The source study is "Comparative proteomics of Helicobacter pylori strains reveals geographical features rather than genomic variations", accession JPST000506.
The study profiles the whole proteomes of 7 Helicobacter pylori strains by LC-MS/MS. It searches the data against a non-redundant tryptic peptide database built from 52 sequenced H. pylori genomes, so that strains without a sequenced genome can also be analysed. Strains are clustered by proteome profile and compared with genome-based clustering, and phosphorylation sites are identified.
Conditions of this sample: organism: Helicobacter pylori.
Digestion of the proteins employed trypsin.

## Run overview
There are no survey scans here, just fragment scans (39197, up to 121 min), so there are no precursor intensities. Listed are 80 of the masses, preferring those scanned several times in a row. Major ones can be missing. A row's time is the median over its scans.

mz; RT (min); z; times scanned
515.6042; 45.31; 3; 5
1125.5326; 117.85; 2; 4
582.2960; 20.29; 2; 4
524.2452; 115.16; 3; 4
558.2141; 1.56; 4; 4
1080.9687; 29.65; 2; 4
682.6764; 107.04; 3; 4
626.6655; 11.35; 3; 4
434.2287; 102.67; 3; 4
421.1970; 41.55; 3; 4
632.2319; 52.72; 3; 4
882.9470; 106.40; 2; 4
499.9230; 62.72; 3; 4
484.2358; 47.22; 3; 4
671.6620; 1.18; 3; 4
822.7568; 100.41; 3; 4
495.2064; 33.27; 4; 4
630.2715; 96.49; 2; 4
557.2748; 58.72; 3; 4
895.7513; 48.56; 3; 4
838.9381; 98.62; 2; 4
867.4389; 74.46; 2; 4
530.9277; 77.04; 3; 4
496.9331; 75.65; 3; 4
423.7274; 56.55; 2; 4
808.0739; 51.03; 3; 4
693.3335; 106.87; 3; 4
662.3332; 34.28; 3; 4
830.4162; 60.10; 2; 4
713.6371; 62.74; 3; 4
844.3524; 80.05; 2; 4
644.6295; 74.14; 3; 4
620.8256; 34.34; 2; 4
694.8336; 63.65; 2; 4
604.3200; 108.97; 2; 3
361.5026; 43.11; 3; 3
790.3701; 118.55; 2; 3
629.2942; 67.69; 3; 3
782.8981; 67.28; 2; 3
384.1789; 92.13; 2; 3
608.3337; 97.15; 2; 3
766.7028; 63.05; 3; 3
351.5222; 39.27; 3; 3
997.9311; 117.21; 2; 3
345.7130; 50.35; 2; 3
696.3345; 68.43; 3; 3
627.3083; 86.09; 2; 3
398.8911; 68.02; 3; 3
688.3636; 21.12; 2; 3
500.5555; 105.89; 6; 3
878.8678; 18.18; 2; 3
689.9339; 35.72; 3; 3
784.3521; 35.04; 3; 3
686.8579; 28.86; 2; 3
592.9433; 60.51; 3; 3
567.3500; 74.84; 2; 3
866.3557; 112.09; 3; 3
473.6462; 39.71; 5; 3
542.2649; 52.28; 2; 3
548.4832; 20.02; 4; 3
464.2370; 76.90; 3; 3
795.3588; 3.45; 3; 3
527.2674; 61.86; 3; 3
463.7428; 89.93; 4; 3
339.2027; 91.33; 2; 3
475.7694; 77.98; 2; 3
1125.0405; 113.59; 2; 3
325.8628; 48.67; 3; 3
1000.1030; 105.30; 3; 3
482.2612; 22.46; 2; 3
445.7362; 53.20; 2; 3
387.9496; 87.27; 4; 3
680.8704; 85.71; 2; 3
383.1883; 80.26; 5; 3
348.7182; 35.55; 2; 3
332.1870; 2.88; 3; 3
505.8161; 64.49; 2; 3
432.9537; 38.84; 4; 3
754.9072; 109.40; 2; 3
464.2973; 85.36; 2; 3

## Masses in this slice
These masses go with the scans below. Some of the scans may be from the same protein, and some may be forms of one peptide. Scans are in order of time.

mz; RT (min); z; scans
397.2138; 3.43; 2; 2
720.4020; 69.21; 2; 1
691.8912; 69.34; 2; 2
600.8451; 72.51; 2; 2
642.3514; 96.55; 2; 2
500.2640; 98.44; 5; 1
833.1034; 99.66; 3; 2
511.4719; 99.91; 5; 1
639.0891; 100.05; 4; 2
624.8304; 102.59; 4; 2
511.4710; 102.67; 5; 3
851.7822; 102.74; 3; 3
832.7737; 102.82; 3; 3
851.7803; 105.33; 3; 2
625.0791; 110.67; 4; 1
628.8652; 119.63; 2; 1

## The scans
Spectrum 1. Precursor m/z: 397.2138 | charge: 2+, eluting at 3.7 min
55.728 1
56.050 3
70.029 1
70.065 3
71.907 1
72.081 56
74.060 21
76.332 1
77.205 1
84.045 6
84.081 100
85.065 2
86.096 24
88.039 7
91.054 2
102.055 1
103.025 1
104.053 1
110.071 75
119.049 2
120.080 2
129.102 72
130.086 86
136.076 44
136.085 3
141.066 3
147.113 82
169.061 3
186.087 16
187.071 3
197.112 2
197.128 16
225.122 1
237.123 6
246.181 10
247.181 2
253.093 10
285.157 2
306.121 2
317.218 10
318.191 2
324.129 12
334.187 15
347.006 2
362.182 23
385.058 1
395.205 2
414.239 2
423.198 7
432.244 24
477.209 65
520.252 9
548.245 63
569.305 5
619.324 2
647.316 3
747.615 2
Best hit: (-17.03)-QLHDAVK
Probability: 0.99
Protein: Chaperonin GroEL (groEL, P42383)
Peak assignments: [(84.081, "immonium K-NH3"), (130.086, "y1-NH3"), (147.113, "y1"), (110.071, "immonium H"), (129.102, "y1-H2O"), (477.209, "b4"), (548.245, "b5"), (72.081, "immonium V"), (86.096, "immonium L/I"), (432.244, "y4"), (362.182, "b3"), (197.128, "a2"), (334.187, "a3"), (324.129, "internal HDA"), (317.218, "y3"), (246.181, "y2"), (253.093, "internal HD"), (520.252, "a5"), (423.198, "internal HDAV"), (88.039, "immonium D"), (84.045, "a1"), (569.305, "y5"), (647.316, "b6"), (187.071, "internal DA"), (619.324, "a6"), (414.239, "y4-H2O"), (285.157, "y5 2+"), (225.122, "b2")]

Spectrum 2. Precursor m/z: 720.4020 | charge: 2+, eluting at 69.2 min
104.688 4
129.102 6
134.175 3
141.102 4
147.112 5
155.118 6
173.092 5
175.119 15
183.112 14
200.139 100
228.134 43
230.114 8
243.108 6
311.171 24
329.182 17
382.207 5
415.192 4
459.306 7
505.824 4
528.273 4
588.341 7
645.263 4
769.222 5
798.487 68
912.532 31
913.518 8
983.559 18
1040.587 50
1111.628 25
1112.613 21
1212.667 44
Best hit: NITAGANPIEVK(+57.02)R
Probability: 0.65
Next best: NITAGANPIE(+57.02)VKR (0.05); none of these (0.30)
The doubt is over which residue is modified.
Protein: Chaperonin GroEL (groEL, P42383), if the peptide is right
Peak assignments (first sequence): [(200.139, "a2"), (798.487, "y6"), (1040.587, "y9"), (1212.667, "y11"), (228.134, "b2"), (912.532, "y7"), (1111.628, "y10"), (311.171, "b3-H2O"), (983.559, "y8"), (329.182, "b3"), (175.119, "y1"), (230.114, "internal TAG"), (459.306, "y3"), (588.341, "y4"), (243.108, "internal GAN"), (173.092, "internal TA"), (382.207, "b4-H2O"), (528.273, "b6")]

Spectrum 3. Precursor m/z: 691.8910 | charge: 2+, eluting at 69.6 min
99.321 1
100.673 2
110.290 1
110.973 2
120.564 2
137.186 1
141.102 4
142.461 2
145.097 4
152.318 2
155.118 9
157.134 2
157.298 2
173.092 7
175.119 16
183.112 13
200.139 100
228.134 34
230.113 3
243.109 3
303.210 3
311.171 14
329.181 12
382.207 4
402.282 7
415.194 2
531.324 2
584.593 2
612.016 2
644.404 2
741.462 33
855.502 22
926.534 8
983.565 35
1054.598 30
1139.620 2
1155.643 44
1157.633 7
Best hit: NITAGANPIEVKR
Probability: 0.99
Protein: Chaperonin GroEL (groEL, P42383)
Peak assignments: [(200.139, "a2"), (1155.643, "y11"), (983.565, "y9"), (228.134, "b2"), (741.462, "y6"), (1054.598, "y10"), (855.502, "y7"), (175.119, "y1"), (311.171, "b3-H2O"), (329.181, "b3"), (926.534, "y8"), (173.092, "internal TA"), (402.282, "y3"), (145.097, "internal TA-CO"), (382.207, "b4-H2O"), (230.113, "internal TAG"), (303.210, "y2"), (243.109, "internal GAN"), (531.324, "y4"), (644.404, "y5")]

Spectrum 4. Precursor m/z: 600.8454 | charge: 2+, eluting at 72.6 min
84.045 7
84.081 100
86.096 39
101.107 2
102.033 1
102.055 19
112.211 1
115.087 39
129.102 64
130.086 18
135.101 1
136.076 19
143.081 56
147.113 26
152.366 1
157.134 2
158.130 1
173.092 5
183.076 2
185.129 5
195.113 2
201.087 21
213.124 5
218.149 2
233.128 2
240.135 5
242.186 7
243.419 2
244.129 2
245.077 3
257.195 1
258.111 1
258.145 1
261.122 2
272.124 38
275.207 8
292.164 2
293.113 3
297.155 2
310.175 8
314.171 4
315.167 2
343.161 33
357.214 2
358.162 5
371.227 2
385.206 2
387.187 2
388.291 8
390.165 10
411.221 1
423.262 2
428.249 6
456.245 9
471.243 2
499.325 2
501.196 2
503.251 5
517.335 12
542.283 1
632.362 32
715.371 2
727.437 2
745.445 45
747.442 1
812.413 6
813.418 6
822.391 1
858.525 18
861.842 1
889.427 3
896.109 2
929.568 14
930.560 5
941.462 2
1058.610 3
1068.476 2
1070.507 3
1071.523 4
Best hit: AAEAIIN(+0.98)ELKK
Probability: 0.99
Protein: Chaperonin GroEL (groEL, P42383)
Peak assignments: [(84.081, "immonium K-NH3"), (129.102, "y1-H2O"), (143.081, "b2"), (745.445, "y6"), (86.096, "immonium L/I"), (115.087, "a2"), (272.124, "b3"), (343.161, "b4"), (632.362, "y5"), (147.113, "y1"), (201.087, "internal AE"), (102.055, "immonium E"), (858.525, "y7"), (130.086, "y1-NH3"), (929.568, "y8"), (517.335, "y4"), (456.245, "b5"), (388.291, "y3"), (275.207, "y2"), (84.045, "immonium E-H2O"), (242.186, "internal LK"), (428.249, "a5"), (358.162, "internal IN(+0.98)E"), (173.092, "internal AE-CO"), (185.129, "internal AI"), (314.171, "internal EAI"), (1058.610, "y9"), (245.077, "internal N(+0.98)E"), (315.167, "a4"), (471.243, "internal IIN(+0.98)E"), (157.134, "internal AI-CO"), (101.107, "immonium K"), (499.325, "y4-H2O"), (183.076, "internal AE-H2O"), (244.129, "a3"), (385.206, "internal AEAI"), (727.437, "y6-H2O"), (371.227, "internal ELK"), (257.195, "y2-H2O")]

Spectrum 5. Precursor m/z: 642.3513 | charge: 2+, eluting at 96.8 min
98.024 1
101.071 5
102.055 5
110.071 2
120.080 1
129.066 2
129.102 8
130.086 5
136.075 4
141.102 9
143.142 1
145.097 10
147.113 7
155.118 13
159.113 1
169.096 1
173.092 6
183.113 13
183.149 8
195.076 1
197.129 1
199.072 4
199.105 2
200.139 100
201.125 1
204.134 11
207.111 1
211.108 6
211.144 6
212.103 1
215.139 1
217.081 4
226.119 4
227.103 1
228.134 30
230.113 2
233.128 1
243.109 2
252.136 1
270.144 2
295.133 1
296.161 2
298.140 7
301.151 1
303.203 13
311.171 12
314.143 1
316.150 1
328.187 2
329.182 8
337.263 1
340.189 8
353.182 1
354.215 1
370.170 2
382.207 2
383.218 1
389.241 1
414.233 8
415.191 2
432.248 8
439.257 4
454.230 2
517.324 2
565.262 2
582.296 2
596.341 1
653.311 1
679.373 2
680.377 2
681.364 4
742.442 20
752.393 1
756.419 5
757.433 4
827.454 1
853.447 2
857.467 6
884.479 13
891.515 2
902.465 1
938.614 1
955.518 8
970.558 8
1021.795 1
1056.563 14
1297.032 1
Best hit: NITAGANPIE(+57.02)VK
Probability: 0.35
Next best: none of these (0.65)
Protein: Chaperonin GroEL (groEL, P42383), if the peptide is right
Peak assignments: [(200.139, "a2"), (228.134, "b2"), (1056.563, "y10"), (884.479, "y8"), (311.171, "b3-H2O"), (145.097, "internal TA-CO"), (183.149, "internal PI-CO"), (129.102, "y1-H2O"), (414.233, "y7 2+"), (329.182, "b3"), (955.518, "y9"), (432.248, "y3"), (147.113, "y1"), (173.092, "internal TA"), (211.144, "internal PI"), (211.108, "b2-NH3"), (130.086, "y1-NH3"), (756.419, "y6"), (101.071, "internal AG-CO"), (230.113, "internal TAG"), (243.109, "internal GAN"), (382.207, "b4-H2O"), (129.066, "internal AG"), (215.139, "internal IT"), (314.143, "internal AGAN"), (827.454, "y7"), (212.103, "internal NP"), (197.129, "internal IT-H2O"), (301.151, "internal TAGA")]

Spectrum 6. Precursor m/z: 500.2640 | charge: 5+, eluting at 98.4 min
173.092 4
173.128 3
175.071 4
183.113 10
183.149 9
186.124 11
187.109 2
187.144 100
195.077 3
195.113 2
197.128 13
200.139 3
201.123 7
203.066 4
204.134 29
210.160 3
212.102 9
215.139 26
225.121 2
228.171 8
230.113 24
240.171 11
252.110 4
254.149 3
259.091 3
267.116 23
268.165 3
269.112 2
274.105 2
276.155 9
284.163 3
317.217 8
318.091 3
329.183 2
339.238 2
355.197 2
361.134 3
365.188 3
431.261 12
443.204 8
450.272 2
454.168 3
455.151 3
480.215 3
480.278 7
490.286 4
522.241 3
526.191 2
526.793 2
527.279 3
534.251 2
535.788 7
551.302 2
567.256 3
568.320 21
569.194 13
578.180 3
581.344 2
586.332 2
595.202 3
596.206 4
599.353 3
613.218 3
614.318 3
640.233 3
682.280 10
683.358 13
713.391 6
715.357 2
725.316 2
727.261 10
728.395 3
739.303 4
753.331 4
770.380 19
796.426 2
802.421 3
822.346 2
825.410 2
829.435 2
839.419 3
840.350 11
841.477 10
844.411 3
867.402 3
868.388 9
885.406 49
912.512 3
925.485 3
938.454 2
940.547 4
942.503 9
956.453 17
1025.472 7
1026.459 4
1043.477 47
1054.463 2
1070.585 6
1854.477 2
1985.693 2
Best hit: KVGGKEEITQVATISAN(+0.98)SDHNIGK
Probability: 0.99
Protein: Chaperonin GroEL (groEL, P42383)
Peak assignments: [(187.144, "internal IT-CO"), (885.406, "y8"), (1043.477, "y10"), (204.134, "y2"), (215.139, "internal IT"), (230.113, "internal TQ"), (568.320, "y5"), (770.380, "y7"), (956.453, "y9"), (197.128, "internal IT-H2O"), (431.261, "y4"), (186.124, "y2-H2O"), (183.113, "internal IS-H2O"), (841.477, "b8"), (868.388, "y8-NH3"), (212.102, "internal TQ-H2O"), (443.204, "y8 2+"), (317.217, "y3"), (228.171, "b2"), (1025.472, "y10-H2O"), (201.123, "internal IS"), (1070.585, "b10"), (173.092, "internal AT"), (203.066, "internal N(+0.98)S"), (175.071, "internal N(+0.98)S-CO"), (1026.459, "y10-NH3"), (252.110, "internal HN"), (867.402, "y8-H2O"), (455.151, "internal N(+0.98)SDH"), (173.128, "internal IS-CO"), (522.241, "y10 2+"), (527.279, "b10-NH3 2+"), (728.395, "b7"), (454.168, "internal SDHN"), (210.160, "b2-H2O"), (259.091, "internal EE"), (361.134, "internal SAN(+0.98)S"), (318.091, "internal N(+0.98)SD"), (599.353, "b6"), (268.165, "b3-NH3"), (274.105, "internal SAN(+0.98)"), (581.344, "b6-H2O"), (187.109, "y2-NH3"), (329.183, "internal TQV"), (526.793, "b10-H2O 2+")]

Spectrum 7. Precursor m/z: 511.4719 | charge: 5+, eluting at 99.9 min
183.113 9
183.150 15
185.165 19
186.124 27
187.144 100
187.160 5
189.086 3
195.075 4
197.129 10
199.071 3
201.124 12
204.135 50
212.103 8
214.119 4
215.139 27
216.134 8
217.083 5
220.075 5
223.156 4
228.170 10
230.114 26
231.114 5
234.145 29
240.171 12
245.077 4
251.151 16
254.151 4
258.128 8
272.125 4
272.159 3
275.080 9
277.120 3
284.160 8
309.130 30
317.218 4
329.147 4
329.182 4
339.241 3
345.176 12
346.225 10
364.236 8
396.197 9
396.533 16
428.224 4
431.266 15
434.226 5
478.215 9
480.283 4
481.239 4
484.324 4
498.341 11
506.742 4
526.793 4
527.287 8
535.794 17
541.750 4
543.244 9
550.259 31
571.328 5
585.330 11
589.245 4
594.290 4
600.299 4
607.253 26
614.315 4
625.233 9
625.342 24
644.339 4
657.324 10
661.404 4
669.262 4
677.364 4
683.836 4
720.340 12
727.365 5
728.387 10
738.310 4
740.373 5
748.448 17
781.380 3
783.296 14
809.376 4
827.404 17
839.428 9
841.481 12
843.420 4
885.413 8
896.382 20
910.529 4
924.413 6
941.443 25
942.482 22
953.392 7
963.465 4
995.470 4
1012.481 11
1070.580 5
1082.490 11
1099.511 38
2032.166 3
Against scan 6, the neutral mass is about 56.04 Da heavier. Recurring here: scan 6's b2, b7, b8, b10, y2, y3 and y4. Moved by the same mass, divided by the ion's charge: that scan's y8 to 941.443, y9 to 1012.481, y10 to 1099.511, y10 2+ to 550.259.
Best hit: KVGGKEEITQVATISANSDH(+57.02)NIGK
Probability: 0.90
Protein: Chaperonin GroEL (groEL, P42383)
Peak assignments: [(204.135, "y2"), (1099.511, "y10"), (550.259, "y10 2+"), (186.124, "y2-H2O"), (941.443, "y8"), (625.342, "y5"), (827.404, "y7"), (535.794, "b10 2+"), (431.266, "y4"), (841.481, "b8"), (585.330, "b11 2+"), (1012.481, "y9"), (1082.490, "y10-NH3"), (728.387, "b7"), (657.324, "y12 2+"), (228.170, "b2"), (216.134, "y4 2+"), (527.287, "b10-NH3 2+"), (924.413, "y8-NH3"), (1070.580, "b10"), (740.373, "y6"), (683.836, "y13-H2O 2+"), (506.742, "y9 2+"), (254.151, "internal VAT-H2O"), (317.218, "y3"), (329.182, "internal TQV"), (541.750, "y10-NH3 2+"), (526.793, "b10-H2O 2+"), (214.119, "internal VGG"), (272.159, "internal VAT")]

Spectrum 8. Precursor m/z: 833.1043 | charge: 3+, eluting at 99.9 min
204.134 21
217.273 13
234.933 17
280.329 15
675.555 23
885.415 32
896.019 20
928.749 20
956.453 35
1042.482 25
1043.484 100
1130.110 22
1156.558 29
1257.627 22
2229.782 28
Best hit: KVGGKEEITQVATISAN(+0.98)SDHNIGK
Probability: 0.40
Next best: KVGGKEEITQVATISANSDHN(+0.98)IGK (0.40); none of these (0.20)
The doubt is over which residue is modified.
Protein: Chaperonin GroEL (groEL, P42383)
Peak assignments (first sequence): [(1043.484, "y10"), (956.453, "y9"), (885.415, "y8"), (1156.558, "y11"), (1257.627, "y12"), (204.134, "y2")]

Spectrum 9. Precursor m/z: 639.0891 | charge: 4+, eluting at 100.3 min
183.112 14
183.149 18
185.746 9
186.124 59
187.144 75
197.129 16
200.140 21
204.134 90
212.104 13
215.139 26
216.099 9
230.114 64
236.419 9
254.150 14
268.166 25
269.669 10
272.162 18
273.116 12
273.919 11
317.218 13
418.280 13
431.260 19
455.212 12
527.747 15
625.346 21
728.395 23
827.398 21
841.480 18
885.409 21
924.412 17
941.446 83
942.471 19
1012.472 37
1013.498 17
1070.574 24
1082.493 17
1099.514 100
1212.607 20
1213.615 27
The same neutral mass as scan 7, at another charge and at about the same time. The peaks in common include that scan's y2, y3, y4, y5, y7, y8, y9 and y10.
Best hit: KVGGKEEITQVATISANSDH(+57.02)NIGK
Probability: 0.70
Next best: none of these (0.30)
Protein: Chaperonin GroEL (groEL, P42383), if the peptide is right
Peak assignments: [(1099.514, "y10"), (204.134, "y2"), (941.446, "y8"), (187.144, "internal IT-CO"), (230.114, "internal TQ"), (186.124, "y2-H2O"), (1012.472, "y9"), (1213.615, "y11 M+1"), (215.139, "internal IT"), (268.166, "b3-NH3"), (1070.574, "b10"), (728.395, "b7"), (827.398, "y7"), (625.346, "y5"), (1212.607, "y11"), (431.260, "y4"), (841.480, "b8"), (272.162, "internal VAT"), (924.412, "y8-NH3"), (1082.493, "y10-NH3"), (197.129, "internal IT-H2O"), (254.150, "internal VAT-H2O"), (317.218, "y3"), (212.104, "internal TQ-H2O")]

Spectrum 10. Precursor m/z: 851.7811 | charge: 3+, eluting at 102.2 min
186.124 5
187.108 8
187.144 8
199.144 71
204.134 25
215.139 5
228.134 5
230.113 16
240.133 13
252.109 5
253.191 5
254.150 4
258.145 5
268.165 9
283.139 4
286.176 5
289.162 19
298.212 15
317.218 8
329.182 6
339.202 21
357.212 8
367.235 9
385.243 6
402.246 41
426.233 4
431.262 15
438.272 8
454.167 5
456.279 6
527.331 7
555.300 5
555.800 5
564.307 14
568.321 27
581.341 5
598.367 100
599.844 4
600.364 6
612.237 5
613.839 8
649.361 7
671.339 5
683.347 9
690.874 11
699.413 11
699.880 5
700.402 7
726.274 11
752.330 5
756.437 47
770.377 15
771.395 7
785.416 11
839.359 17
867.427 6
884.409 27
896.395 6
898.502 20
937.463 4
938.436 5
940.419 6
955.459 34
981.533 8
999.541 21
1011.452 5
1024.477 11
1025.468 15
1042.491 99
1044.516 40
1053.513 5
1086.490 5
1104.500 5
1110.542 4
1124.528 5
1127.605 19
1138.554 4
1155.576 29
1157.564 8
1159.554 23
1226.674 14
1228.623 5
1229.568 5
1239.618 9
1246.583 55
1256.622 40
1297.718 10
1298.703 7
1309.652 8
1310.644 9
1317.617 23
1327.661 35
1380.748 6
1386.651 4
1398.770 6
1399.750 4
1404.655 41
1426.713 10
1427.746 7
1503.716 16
Same neutral mass as scan 7, in a different charge state, but 2 min later. A modification may sit on another residue here, which would move the fragments between the two sites. The peaks in common include that scan's y2, y3 and y4.
Best hit: (+57.02)-KVGGKEEITQVATISANSDHNIGK
Probability: 0.55
Next best: K(+57.02)VGGKEEITQVATISANSDHNIGK (0.25); KVGGK(+57.02)EEITQVATISANSDHNIGK (0.05); none of these (0.15)
The doubt is over which residue is modified.
Protein: Chaperonin GroEL (groEL, P42383)
Peak assignments (first sequence): [(1042.491, "y10"), (1256.622, "y12"), (1327.661, "y13"), (955.459, "y9"), (1155.576, "y11"), (568.321, "y5"), (204.134, "y2"), (999.541, "b9"), (898.502, "b8"), (1127.605, "b10"), (230.113, "internal TQ"), (1025.468, "y10-NH3"), (431.262, "y4"), (770.377, "y7"), (1226.674, "b11"), (564.307, "b10 2+"), (240.133, "internal KE-H2O"), (785.416, "b7"), (690.874, "b13-H2O 2+"), (1024.477, "y10-H2O"), (1297.718, "b12"), (1310.644, "y13-NH3"), (268.165, "b2-NH3"), (683.347, "y6"), (187.108, "y2-NH3"), (187.144, "internal IT-CO"), (317.218, "y3"), (981.533, "b9-H2O"), (613.839, "b11 2+"), (1309.652, "y13-H2O"), (527.331, "b5"), (649.361, "b12 2+"), (329.182, "internal TQV"), (385.243, "internal VATI"), (1398.770, "b13"), (1380.748, "b13-H2O"), (228.134, "internal QV"), (252.109, "internal HN"), (699.880, "b13 2+"), (186.124, "b1"), (938.436, "y9-NH3"), (555.800, "b10-H2O 2+ M+1"), (258.145, "internal KE"), (555.300, "b10-H2O 2+"), (215.139, "internal IT"), (286.176, "internal ATI"), (454.167, "internal NSDH"), (1110.542, "b21-NH3 2+"), (1138.554, "y11-NH3")]

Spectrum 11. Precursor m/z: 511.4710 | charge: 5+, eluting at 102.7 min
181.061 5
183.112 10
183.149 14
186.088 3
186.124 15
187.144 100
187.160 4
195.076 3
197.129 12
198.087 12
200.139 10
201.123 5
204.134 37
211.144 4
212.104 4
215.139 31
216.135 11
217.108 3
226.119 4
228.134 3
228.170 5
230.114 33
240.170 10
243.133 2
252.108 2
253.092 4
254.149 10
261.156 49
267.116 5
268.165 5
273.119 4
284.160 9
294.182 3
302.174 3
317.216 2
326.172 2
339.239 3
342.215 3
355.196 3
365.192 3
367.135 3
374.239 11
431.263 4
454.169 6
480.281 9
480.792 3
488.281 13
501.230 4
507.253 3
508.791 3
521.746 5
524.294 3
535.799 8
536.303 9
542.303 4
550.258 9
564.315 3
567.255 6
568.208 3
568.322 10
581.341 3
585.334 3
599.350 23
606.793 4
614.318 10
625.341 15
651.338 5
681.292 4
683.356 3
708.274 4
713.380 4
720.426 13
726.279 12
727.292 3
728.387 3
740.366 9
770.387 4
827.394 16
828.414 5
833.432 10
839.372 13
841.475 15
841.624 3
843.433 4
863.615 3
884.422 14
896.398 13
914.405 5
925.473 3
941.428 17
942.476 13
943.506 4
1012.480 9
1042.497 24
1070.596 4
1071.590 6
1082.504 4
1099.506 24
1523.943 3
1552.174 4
Best hit: KVGGKEEITQVATISANSDH(+57.02)NIGK
Probability: 0.50
Next best: KVGGKEEITQVATISANSDHNIGK(+57.02) (0.05); none of these (0.45)
The doubt is over which residue is modified.
Protein: Chaperonin GroEL (groEL, P42383), if the peptide is right
Peak assignments (first sequence): [(204.134, "y2"), (1099.506, "y10"), (1042.497, "y19 2+"), (599.350, "b6"), (941.428, "y8"), (827.394, "y7"), (841.475, "b8"), (625.341, "y5"), (186.124, "y2-H2O"), (216.135, "y4 2+"), (1012.480, "y9"), (550.258, "y10 2+"), (536.303, "b10 2+ M+1"), (740.366, "y6"), (535.799, "b10 2+"), (1071.590, "b10 M+1"), (228.170, "b2"), (268.165, "b3-NH3"), (211.144, "b2-NH3"), (1070.596, "b10"), (273.119, "internal SAN"), (606.793, "y11 2+"), (1082.504, "y10-NH3"), (431.263, "y4"), (342.215, "b4"), (728.387, "b7"), (581.341, "b6-H2O"), (585.334, "b11 2+"), (317.216, "y3")]

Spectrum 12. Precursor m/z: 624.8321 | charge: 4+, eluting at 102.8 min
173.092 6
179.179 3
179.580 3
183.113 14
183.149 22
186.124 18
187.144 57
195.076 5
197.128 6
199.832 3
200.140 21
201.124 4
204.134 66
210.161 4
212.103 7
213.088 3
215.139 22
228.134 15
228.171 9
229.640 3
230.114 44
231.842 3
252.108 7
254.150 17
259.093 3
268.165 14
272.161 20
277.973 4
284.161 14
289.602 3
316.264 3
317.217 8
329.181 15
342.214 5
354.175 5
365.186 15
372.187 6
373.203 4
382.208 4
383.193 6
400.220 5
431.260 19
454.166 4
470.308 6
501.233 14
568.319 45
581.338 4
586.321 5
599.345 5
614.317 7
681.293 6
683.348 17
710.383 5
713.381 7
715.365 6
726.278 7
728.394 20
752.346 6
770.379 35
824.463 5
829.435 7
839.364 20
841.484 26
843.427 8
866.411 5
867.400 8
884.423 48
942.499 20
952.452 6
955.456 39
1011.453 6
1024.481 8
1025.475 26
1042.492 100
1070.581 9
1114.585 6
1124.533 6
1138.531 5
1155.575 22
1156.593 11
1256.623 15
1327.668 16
Compared with scan 7, the neutral mass is about 57.02 Da lighter. Shared peaks include scan 7's b2, b7, b8, b10, y2, y3 and y4. Moved by the same mass: that scan's y5 to 568.319, y6 to 683.348, y7 to 770.379, y8 to 884.423, y9 to 955.456.
Best hit: KVGGKEEITQVATISANSDHNIGK
Probability: 0.99
Protein: Chaperonin GroEL (groEL, P42383)
Peak assignments: [(1042.492, "y10"), (204.134, "y2"), (187.144, "internal IT-CO"), (884.423, "y8"), (568.319, "y5"), (230.114, "internal TQ"), (955.456, "y9"), (770.379, "y7"), (841.484, "b8"), (215.139, "internal IT"), (1155.575, "y11"), (200.140, "internal QV-CO"), (728.394, "b7"), (272.161, "internal VAT"), (431.260, "y4"), (186.124, "y2-H2O"), (254.150, "internal VAT-H2O"), (683.348, "y6"), (1327.668, "y13"), (228.134, "internal QV"), (1256.623, "y12"), (329.181, "internal TQV"), (183.113, "internal IS-H2O"), (268.165, "b3-NH3"), (228.171, "b2"), (1070.581, "b10"), (317.217, "y3"), (867.400, "y8-NH3"), (1024.481, "y10-H2O"), (212.103, "internal TQ-H2O"), (252.108, "internal HN"), (173.092, "internal AT"), (470.308, "b5"), (372.187, "internal GGKE"), (197.128, "internal IT-H2O"), (866.411, "y8-H2O"), (599.345, "b6"), (342.214, "b4"), (710.383, "b7-H2O"), (400.220, "internal TQVA"), (581.338, "b6-H2O"), (201.124, "internal IS"), (454.166, "internal NSDH"), (210.161, "b2-H2O"), (259.093, "internal EE")]

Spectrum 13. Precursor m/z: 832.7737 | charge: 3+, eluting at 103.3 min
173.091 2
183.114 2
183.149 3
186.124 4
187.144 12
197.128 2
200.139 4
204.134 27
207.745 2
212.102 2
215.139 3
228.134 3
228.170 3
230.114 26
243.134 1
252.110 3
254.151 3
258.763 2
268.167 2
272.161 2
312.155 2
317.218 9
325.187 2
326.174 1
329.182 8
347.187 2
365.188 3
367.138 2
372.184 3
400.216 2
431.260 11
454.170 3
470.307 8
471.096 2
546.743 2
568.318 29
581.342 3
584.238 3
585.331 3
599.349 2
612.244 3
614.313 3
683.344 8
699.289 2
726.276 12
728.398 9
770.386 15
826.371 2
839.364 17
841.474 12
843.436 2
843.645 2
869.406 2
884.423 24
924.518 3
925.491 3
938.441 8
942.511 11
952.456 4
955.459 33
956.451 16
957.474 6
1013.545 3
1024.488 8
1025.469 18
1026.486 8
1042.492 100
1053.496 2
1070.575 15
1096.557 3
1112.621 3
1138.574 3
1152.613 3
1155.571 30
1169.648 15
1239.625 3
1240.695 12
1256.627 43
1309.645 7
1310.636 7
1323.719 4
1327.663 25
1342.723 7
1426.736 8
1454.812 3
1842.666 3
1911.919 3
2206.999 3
The same neutral mass as scan 12, in a different charge state. The peaks in common include that scan's y6, y7, y8, y9, y10, y11, y12 and y13.
Best hit: KVGGKEEITQVATISANSDHNIGK
Probability: 0.99
Protein: Chaperonin GroEL (groEL, P42383)
Peak assignments: [(1042.492, "y10"), (1256.627, "y12"), (955.459, "y9"), (1155.571, "y11"), (568.318, "y5"), (204.134, "y2"), (230.114, "internal TQ"), (1327.663, "y13"), (884.423, "y8"), (1025.469, "y10-NH3"), (770.386, "y7"), (1169.648, "b11"), (1070.575, "b10"), (1240.695, "b12"), (187.144, "internal IT-CO"), (841.474, "b8"), (431.260, "y4"), (942.511, "b9"), (317.218, "y3"), (728.398, "b7"), (1024.488, "y10-H2O"), (329.182, "internal TQV"), (938.441, "y9-NH3"), (1426.736, "y14"), (683.344, "y6"), (470.307, "b5"), (1310.636, "y13-NH3"), (1309.645, "y13-H2O"), (200.139, "internal QV-CO"), (186.124, "y2-H2O"), (1323.719, "b13-H2O"), (252.110, "internal HN"), (1454.812, "b14"), (372.184, "internal GGKE"), (228.134, "internal QV"), (215.139, "internal IT"), (581.342, "b6-H2O"), (228.170, "b2"), (1152.613, "b11-NH3"), (254.151, "internal VAT-H2O"), (925.491, "b9-NH3"), (585.331, "b11 2+"), (1138.574, "b22-NH3 2+"), (454.170, "internal NSDH"), (924.518, "b9-H2O"), (599.349, "b6"), (212.102, "internal TQ-H2O"), (400.216, "internal TQVA"), (325.187, "b4-NH3"), (367.138, "internal DHN"), (268.167, "b3-NH3"), (173.091, "internal AT"), (272.161, "internal VAT"), (197.128, "internal IT-H2O"), (243.134, "internal EI")]

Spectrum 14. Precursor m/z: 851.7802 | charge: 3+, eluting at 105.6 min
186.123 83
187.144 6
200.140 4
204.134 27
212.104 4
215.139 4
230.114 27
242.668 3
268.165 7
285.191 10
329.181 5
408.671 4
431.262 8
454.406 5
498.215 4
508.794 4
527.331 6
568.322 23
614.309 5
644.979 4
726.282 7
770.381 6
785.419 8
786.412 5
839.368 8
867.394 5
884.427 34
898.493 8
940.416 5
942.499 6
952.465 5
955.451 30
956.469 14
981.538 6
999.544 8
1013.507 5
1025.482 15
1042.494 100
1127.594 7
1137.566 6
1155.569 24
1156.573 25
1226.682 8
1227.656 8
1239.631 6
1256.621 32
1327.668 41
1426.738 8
Against scan 12, this peptide measures about 57.02 Da heavier. The peaks in common include that scan's y5, y7, y8, y9, y10, y11, y12 and y13. Moved by the same mass: that scan's b2 to 285.191, b5 to 527.331, b7 to 785.419, b8 to 898.493, b10 to 1127.594.
Best hit: (+57.02)-KVGGKEEITQVATISANSDHNIGK
Probability: 0.85
Next best: none of these (0.15)
Protein: Chaperonin GroEL (groEL, P42383)
Peak assignments: [(1042.494, "y10"), (186.123, "b1"), (1327.668, "y13"), (884.427, "y8"), (1256.621, "y12"), (955.451, "y9"), (204.134, "y2"), (230.114, "internal TQ"), (1156.573, "y11 M+1"), (1155.569, "y11"), (568.322, "y5"), (1025.482, "y10-NH3"), (285.191, "b2"), (1226.682, "b11"), (898.493, "b8"), (1426.738, "y14"), (999.544, "b9"), (785.419, "b7"), (431.262, "y4"), (268.165, "b2-NH3"), (1127.594, "b10"), (527.331, "b5"), (770.381, "y7"), (1137.566, "y11-H2O"), (187.144, "internal IT-CO"), (981.538, "b9-H2O"), (867.394, "y8-NH3"), (329.181, "internal TQV"), (212.104, "internal TQ-H2O"), (215.139, "internal IT")]

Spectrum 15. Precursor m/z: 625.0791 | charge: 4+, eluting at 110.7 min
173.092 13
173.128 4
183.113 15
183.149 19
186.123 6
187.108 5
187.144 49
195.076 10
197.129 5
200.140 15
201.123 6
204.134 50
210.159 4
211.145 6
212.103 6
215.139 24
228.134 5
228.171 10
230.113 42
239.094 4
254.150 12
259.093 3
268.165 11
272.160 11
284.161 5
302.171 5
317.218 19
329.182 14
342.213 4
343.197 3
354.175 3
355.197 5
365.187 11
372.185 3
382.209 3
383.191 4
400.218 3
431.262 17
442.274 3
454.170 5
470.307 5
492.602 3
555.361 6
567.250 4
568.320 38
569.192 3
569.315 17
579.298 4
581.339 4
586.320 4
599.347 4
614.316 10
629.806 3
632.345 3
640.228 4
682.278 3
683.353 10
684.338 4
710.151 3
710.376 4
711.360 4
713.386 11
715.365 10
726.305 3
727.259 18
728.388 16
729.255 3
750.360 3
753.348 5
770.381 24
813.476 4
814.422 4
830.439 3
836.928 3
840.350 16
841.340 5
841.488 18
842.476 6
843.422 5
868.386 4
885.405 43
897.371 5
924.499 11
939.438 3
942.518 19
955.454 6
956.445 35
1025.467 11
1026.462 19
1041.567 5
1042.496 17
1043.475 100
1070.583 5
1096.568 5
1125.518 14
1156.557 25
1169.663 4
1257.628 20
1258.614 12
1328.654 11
The same neutral mass as scan 6, in a different charge state, but 12 min later. Shared peaks include scan 6's y2, y3, y4, y5, y7, y8, y9 and y10.
Best hit: KVGGKEEITQVATISAN(+0.98)SDHNIGK
Probability: 0.98
Protein: Chaperonin GroEL (groEL, P42383)
Peak assignments: [(1043.475, "y10"), (204.134, "y2"), (187.144, "internal IT-CO"), (885.405, "y8"), (230.113, "internal TQ"), (568.320, "y5"), (956.445, "y9"), (1156.557, "y11"), (215.139, "internal IT"), (770.381, "y7"), (1026.462, "y10-NH3"), (317.218, "y3"), (942.518, "b9"), (841.488, "b8"), (431.262, "y4"), (728.388, "b7"), (200.140, "internal QV-CO"), (183.113, "internal IS-H2O"), (329.182, "internal TQV"), (173.092, "internal AT"), (254.150, "internal VAT-H2O"), (1328.654, "y13"), (1025.467, "y10-H2O"), (272.160, "internal VAT"), (268.165, "b3-NH3"), (228.171, "b2"), (683.353, "y6"), (186.123, "y2-H2O"), (212.103, "internal TQ-H2O"), (211.145, "b2-NH3"), (201.123, "internal IS"), (302.171, "internal TIS"), (187.108, "y2-NH3"), (197.129, "internal IT-H2O"), (454.170, "internal SDHN"), (284.161, "internal TIS-H2O"), (753.348, "y7-NH3"), (1070.583, "b10"), (228.134, "internal QV"), (470.307, "b5"), (173.128, "internal IS-CO"), (342.213, "b4"), (710.376, "b7-H2O"), (868.386, "y8-NH3"), (711.360, "b7-NH3"), (581.339, "b6-H2O"), (599.347, "b6"), (210.159, "b2-H2O"), (1169.663, "b11"), (400.218, "internal TQVA"), (343.197, "internal ITQ"), (259.093, "internal EE"), (372.185, "internal GGKE")]

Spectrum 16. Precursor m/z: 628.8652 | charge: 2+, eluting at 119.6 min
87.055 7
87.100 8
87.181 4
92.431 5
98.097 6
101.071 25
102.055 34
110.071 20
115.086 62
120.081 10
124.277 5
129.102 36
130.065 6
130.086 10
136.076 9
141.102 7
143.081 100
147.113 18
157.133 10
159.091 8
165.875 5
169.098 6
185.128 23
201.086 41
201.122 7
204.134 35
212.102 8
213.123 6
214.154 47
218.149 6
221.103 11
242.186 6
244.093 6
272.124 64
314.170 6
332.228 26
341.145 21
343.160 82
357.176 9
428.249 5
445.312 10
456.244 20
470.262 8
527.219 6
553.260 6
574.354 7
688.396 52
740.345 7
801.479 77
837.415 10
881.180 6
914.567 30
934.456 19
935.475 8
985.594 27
Against scan 4, this peptide measures about 56.04 Da heavier. Recurring here: that scan's b2, b3, b4, b5 and y1. Shifted by that mass: that scan's y5 to 688.396, y6 to 801.479, y7 to 914.567, y8 to 985.594.
Best hit: AAEAIINELK(+57.02)K
Probability: 0.75
Next best: none of these (0.25)
Protein: Chaperonin GroEL (groEL, P42383), if the peptide is right
Peak assignments: [(143.081, "b2"), (343.160, "b4"), (801.479, "y6"), (272.124, "b3"), (115.086, "a2"), (688.396, "y5"), (201.086, "internal AE"), (129.102, "y1-H2O"), (102.055, "immonium E"), (914.567, "y7"), (985.594, "y8"), (332.228, "y2"), (185.128, "internal AI"), (456.244, "b5"), (147.113, "y1"), (157.133, "internal AI-CO"), (445.312, "y3"), (130.086, "y1-NH3"), (357.176, "internal INE"), (470.262, "internal IINE"), (87.055, "immonium N"), (574.354, "y4"), (314.170, "internal EAI"), (244.093, "internal NE"), (428.249, "a5")]

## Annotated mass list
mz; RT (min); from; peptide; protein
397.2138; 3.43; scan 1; (-17.03)-QLHDAVK; groEL
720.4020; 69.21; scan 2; NITAGANPIEVK(+57.02)R (uncertain); groEL, if the peptide is right
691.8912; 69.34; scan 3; NITAGANPIEVKR; groEL
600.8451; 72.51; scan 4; AAEAIIN(+0.98)ELKK; groEL
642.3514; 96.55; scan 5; NITAGANPIE(+57.02)VK (only a guess); groEL, if the peptide is right
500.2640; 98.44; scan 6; KVGGKEEITQVATISAN(+0.98)SDHNIGK; groEL
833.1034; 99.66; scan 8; KVGGKEEITQVATISAN(+0.98)SDHNIGK (site uncertain); groEL
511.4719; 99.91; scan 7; KVGGKEEITQVATISANSDH(+57.02)NIGK; groEL
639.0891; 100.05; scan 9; KVGGKEEITQVATISANSDH(+57.02)NIGK (uncertain); groEL, if the peptide is right
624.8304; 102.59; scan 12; KVGGKEEITQVATISANSDHNIGK; groEL
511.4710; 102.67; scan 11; KVGGKEEITQVATISANSDH(+57.02)NIGK (only a guess); groEL, if the peptide is right
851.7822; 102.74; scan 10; (+57.02)-KVGGKEEITQVATISANSDHNIGK (site uncertain); groEL
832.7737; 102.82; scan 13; KVGGKEEITQVATISANSDHNIGK; groEL
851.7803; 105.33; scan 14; (+57.02)-KVGGKEEITQVATISANSDHNIGK; groEL
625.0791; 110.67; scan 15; KVGGKEEITQVATISAN(+0.98)SDHNIGK; groEL
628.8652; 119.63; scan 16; AAEAIINELK(+57.02)K (uncertain); groEL, if the peptide is right

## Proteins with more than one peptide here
- Scans 1, 3, 4, 6, 7, 8, 10, 12, 13, 14 and 15: 4 peptides of Chaperonin GroEL (groEL, P42383). These scans cover residues 21-27, 105-117, 122-132 and 136-159 of its 546 residues. Scans 2, 5, 9, 11 and 16 may belong here too.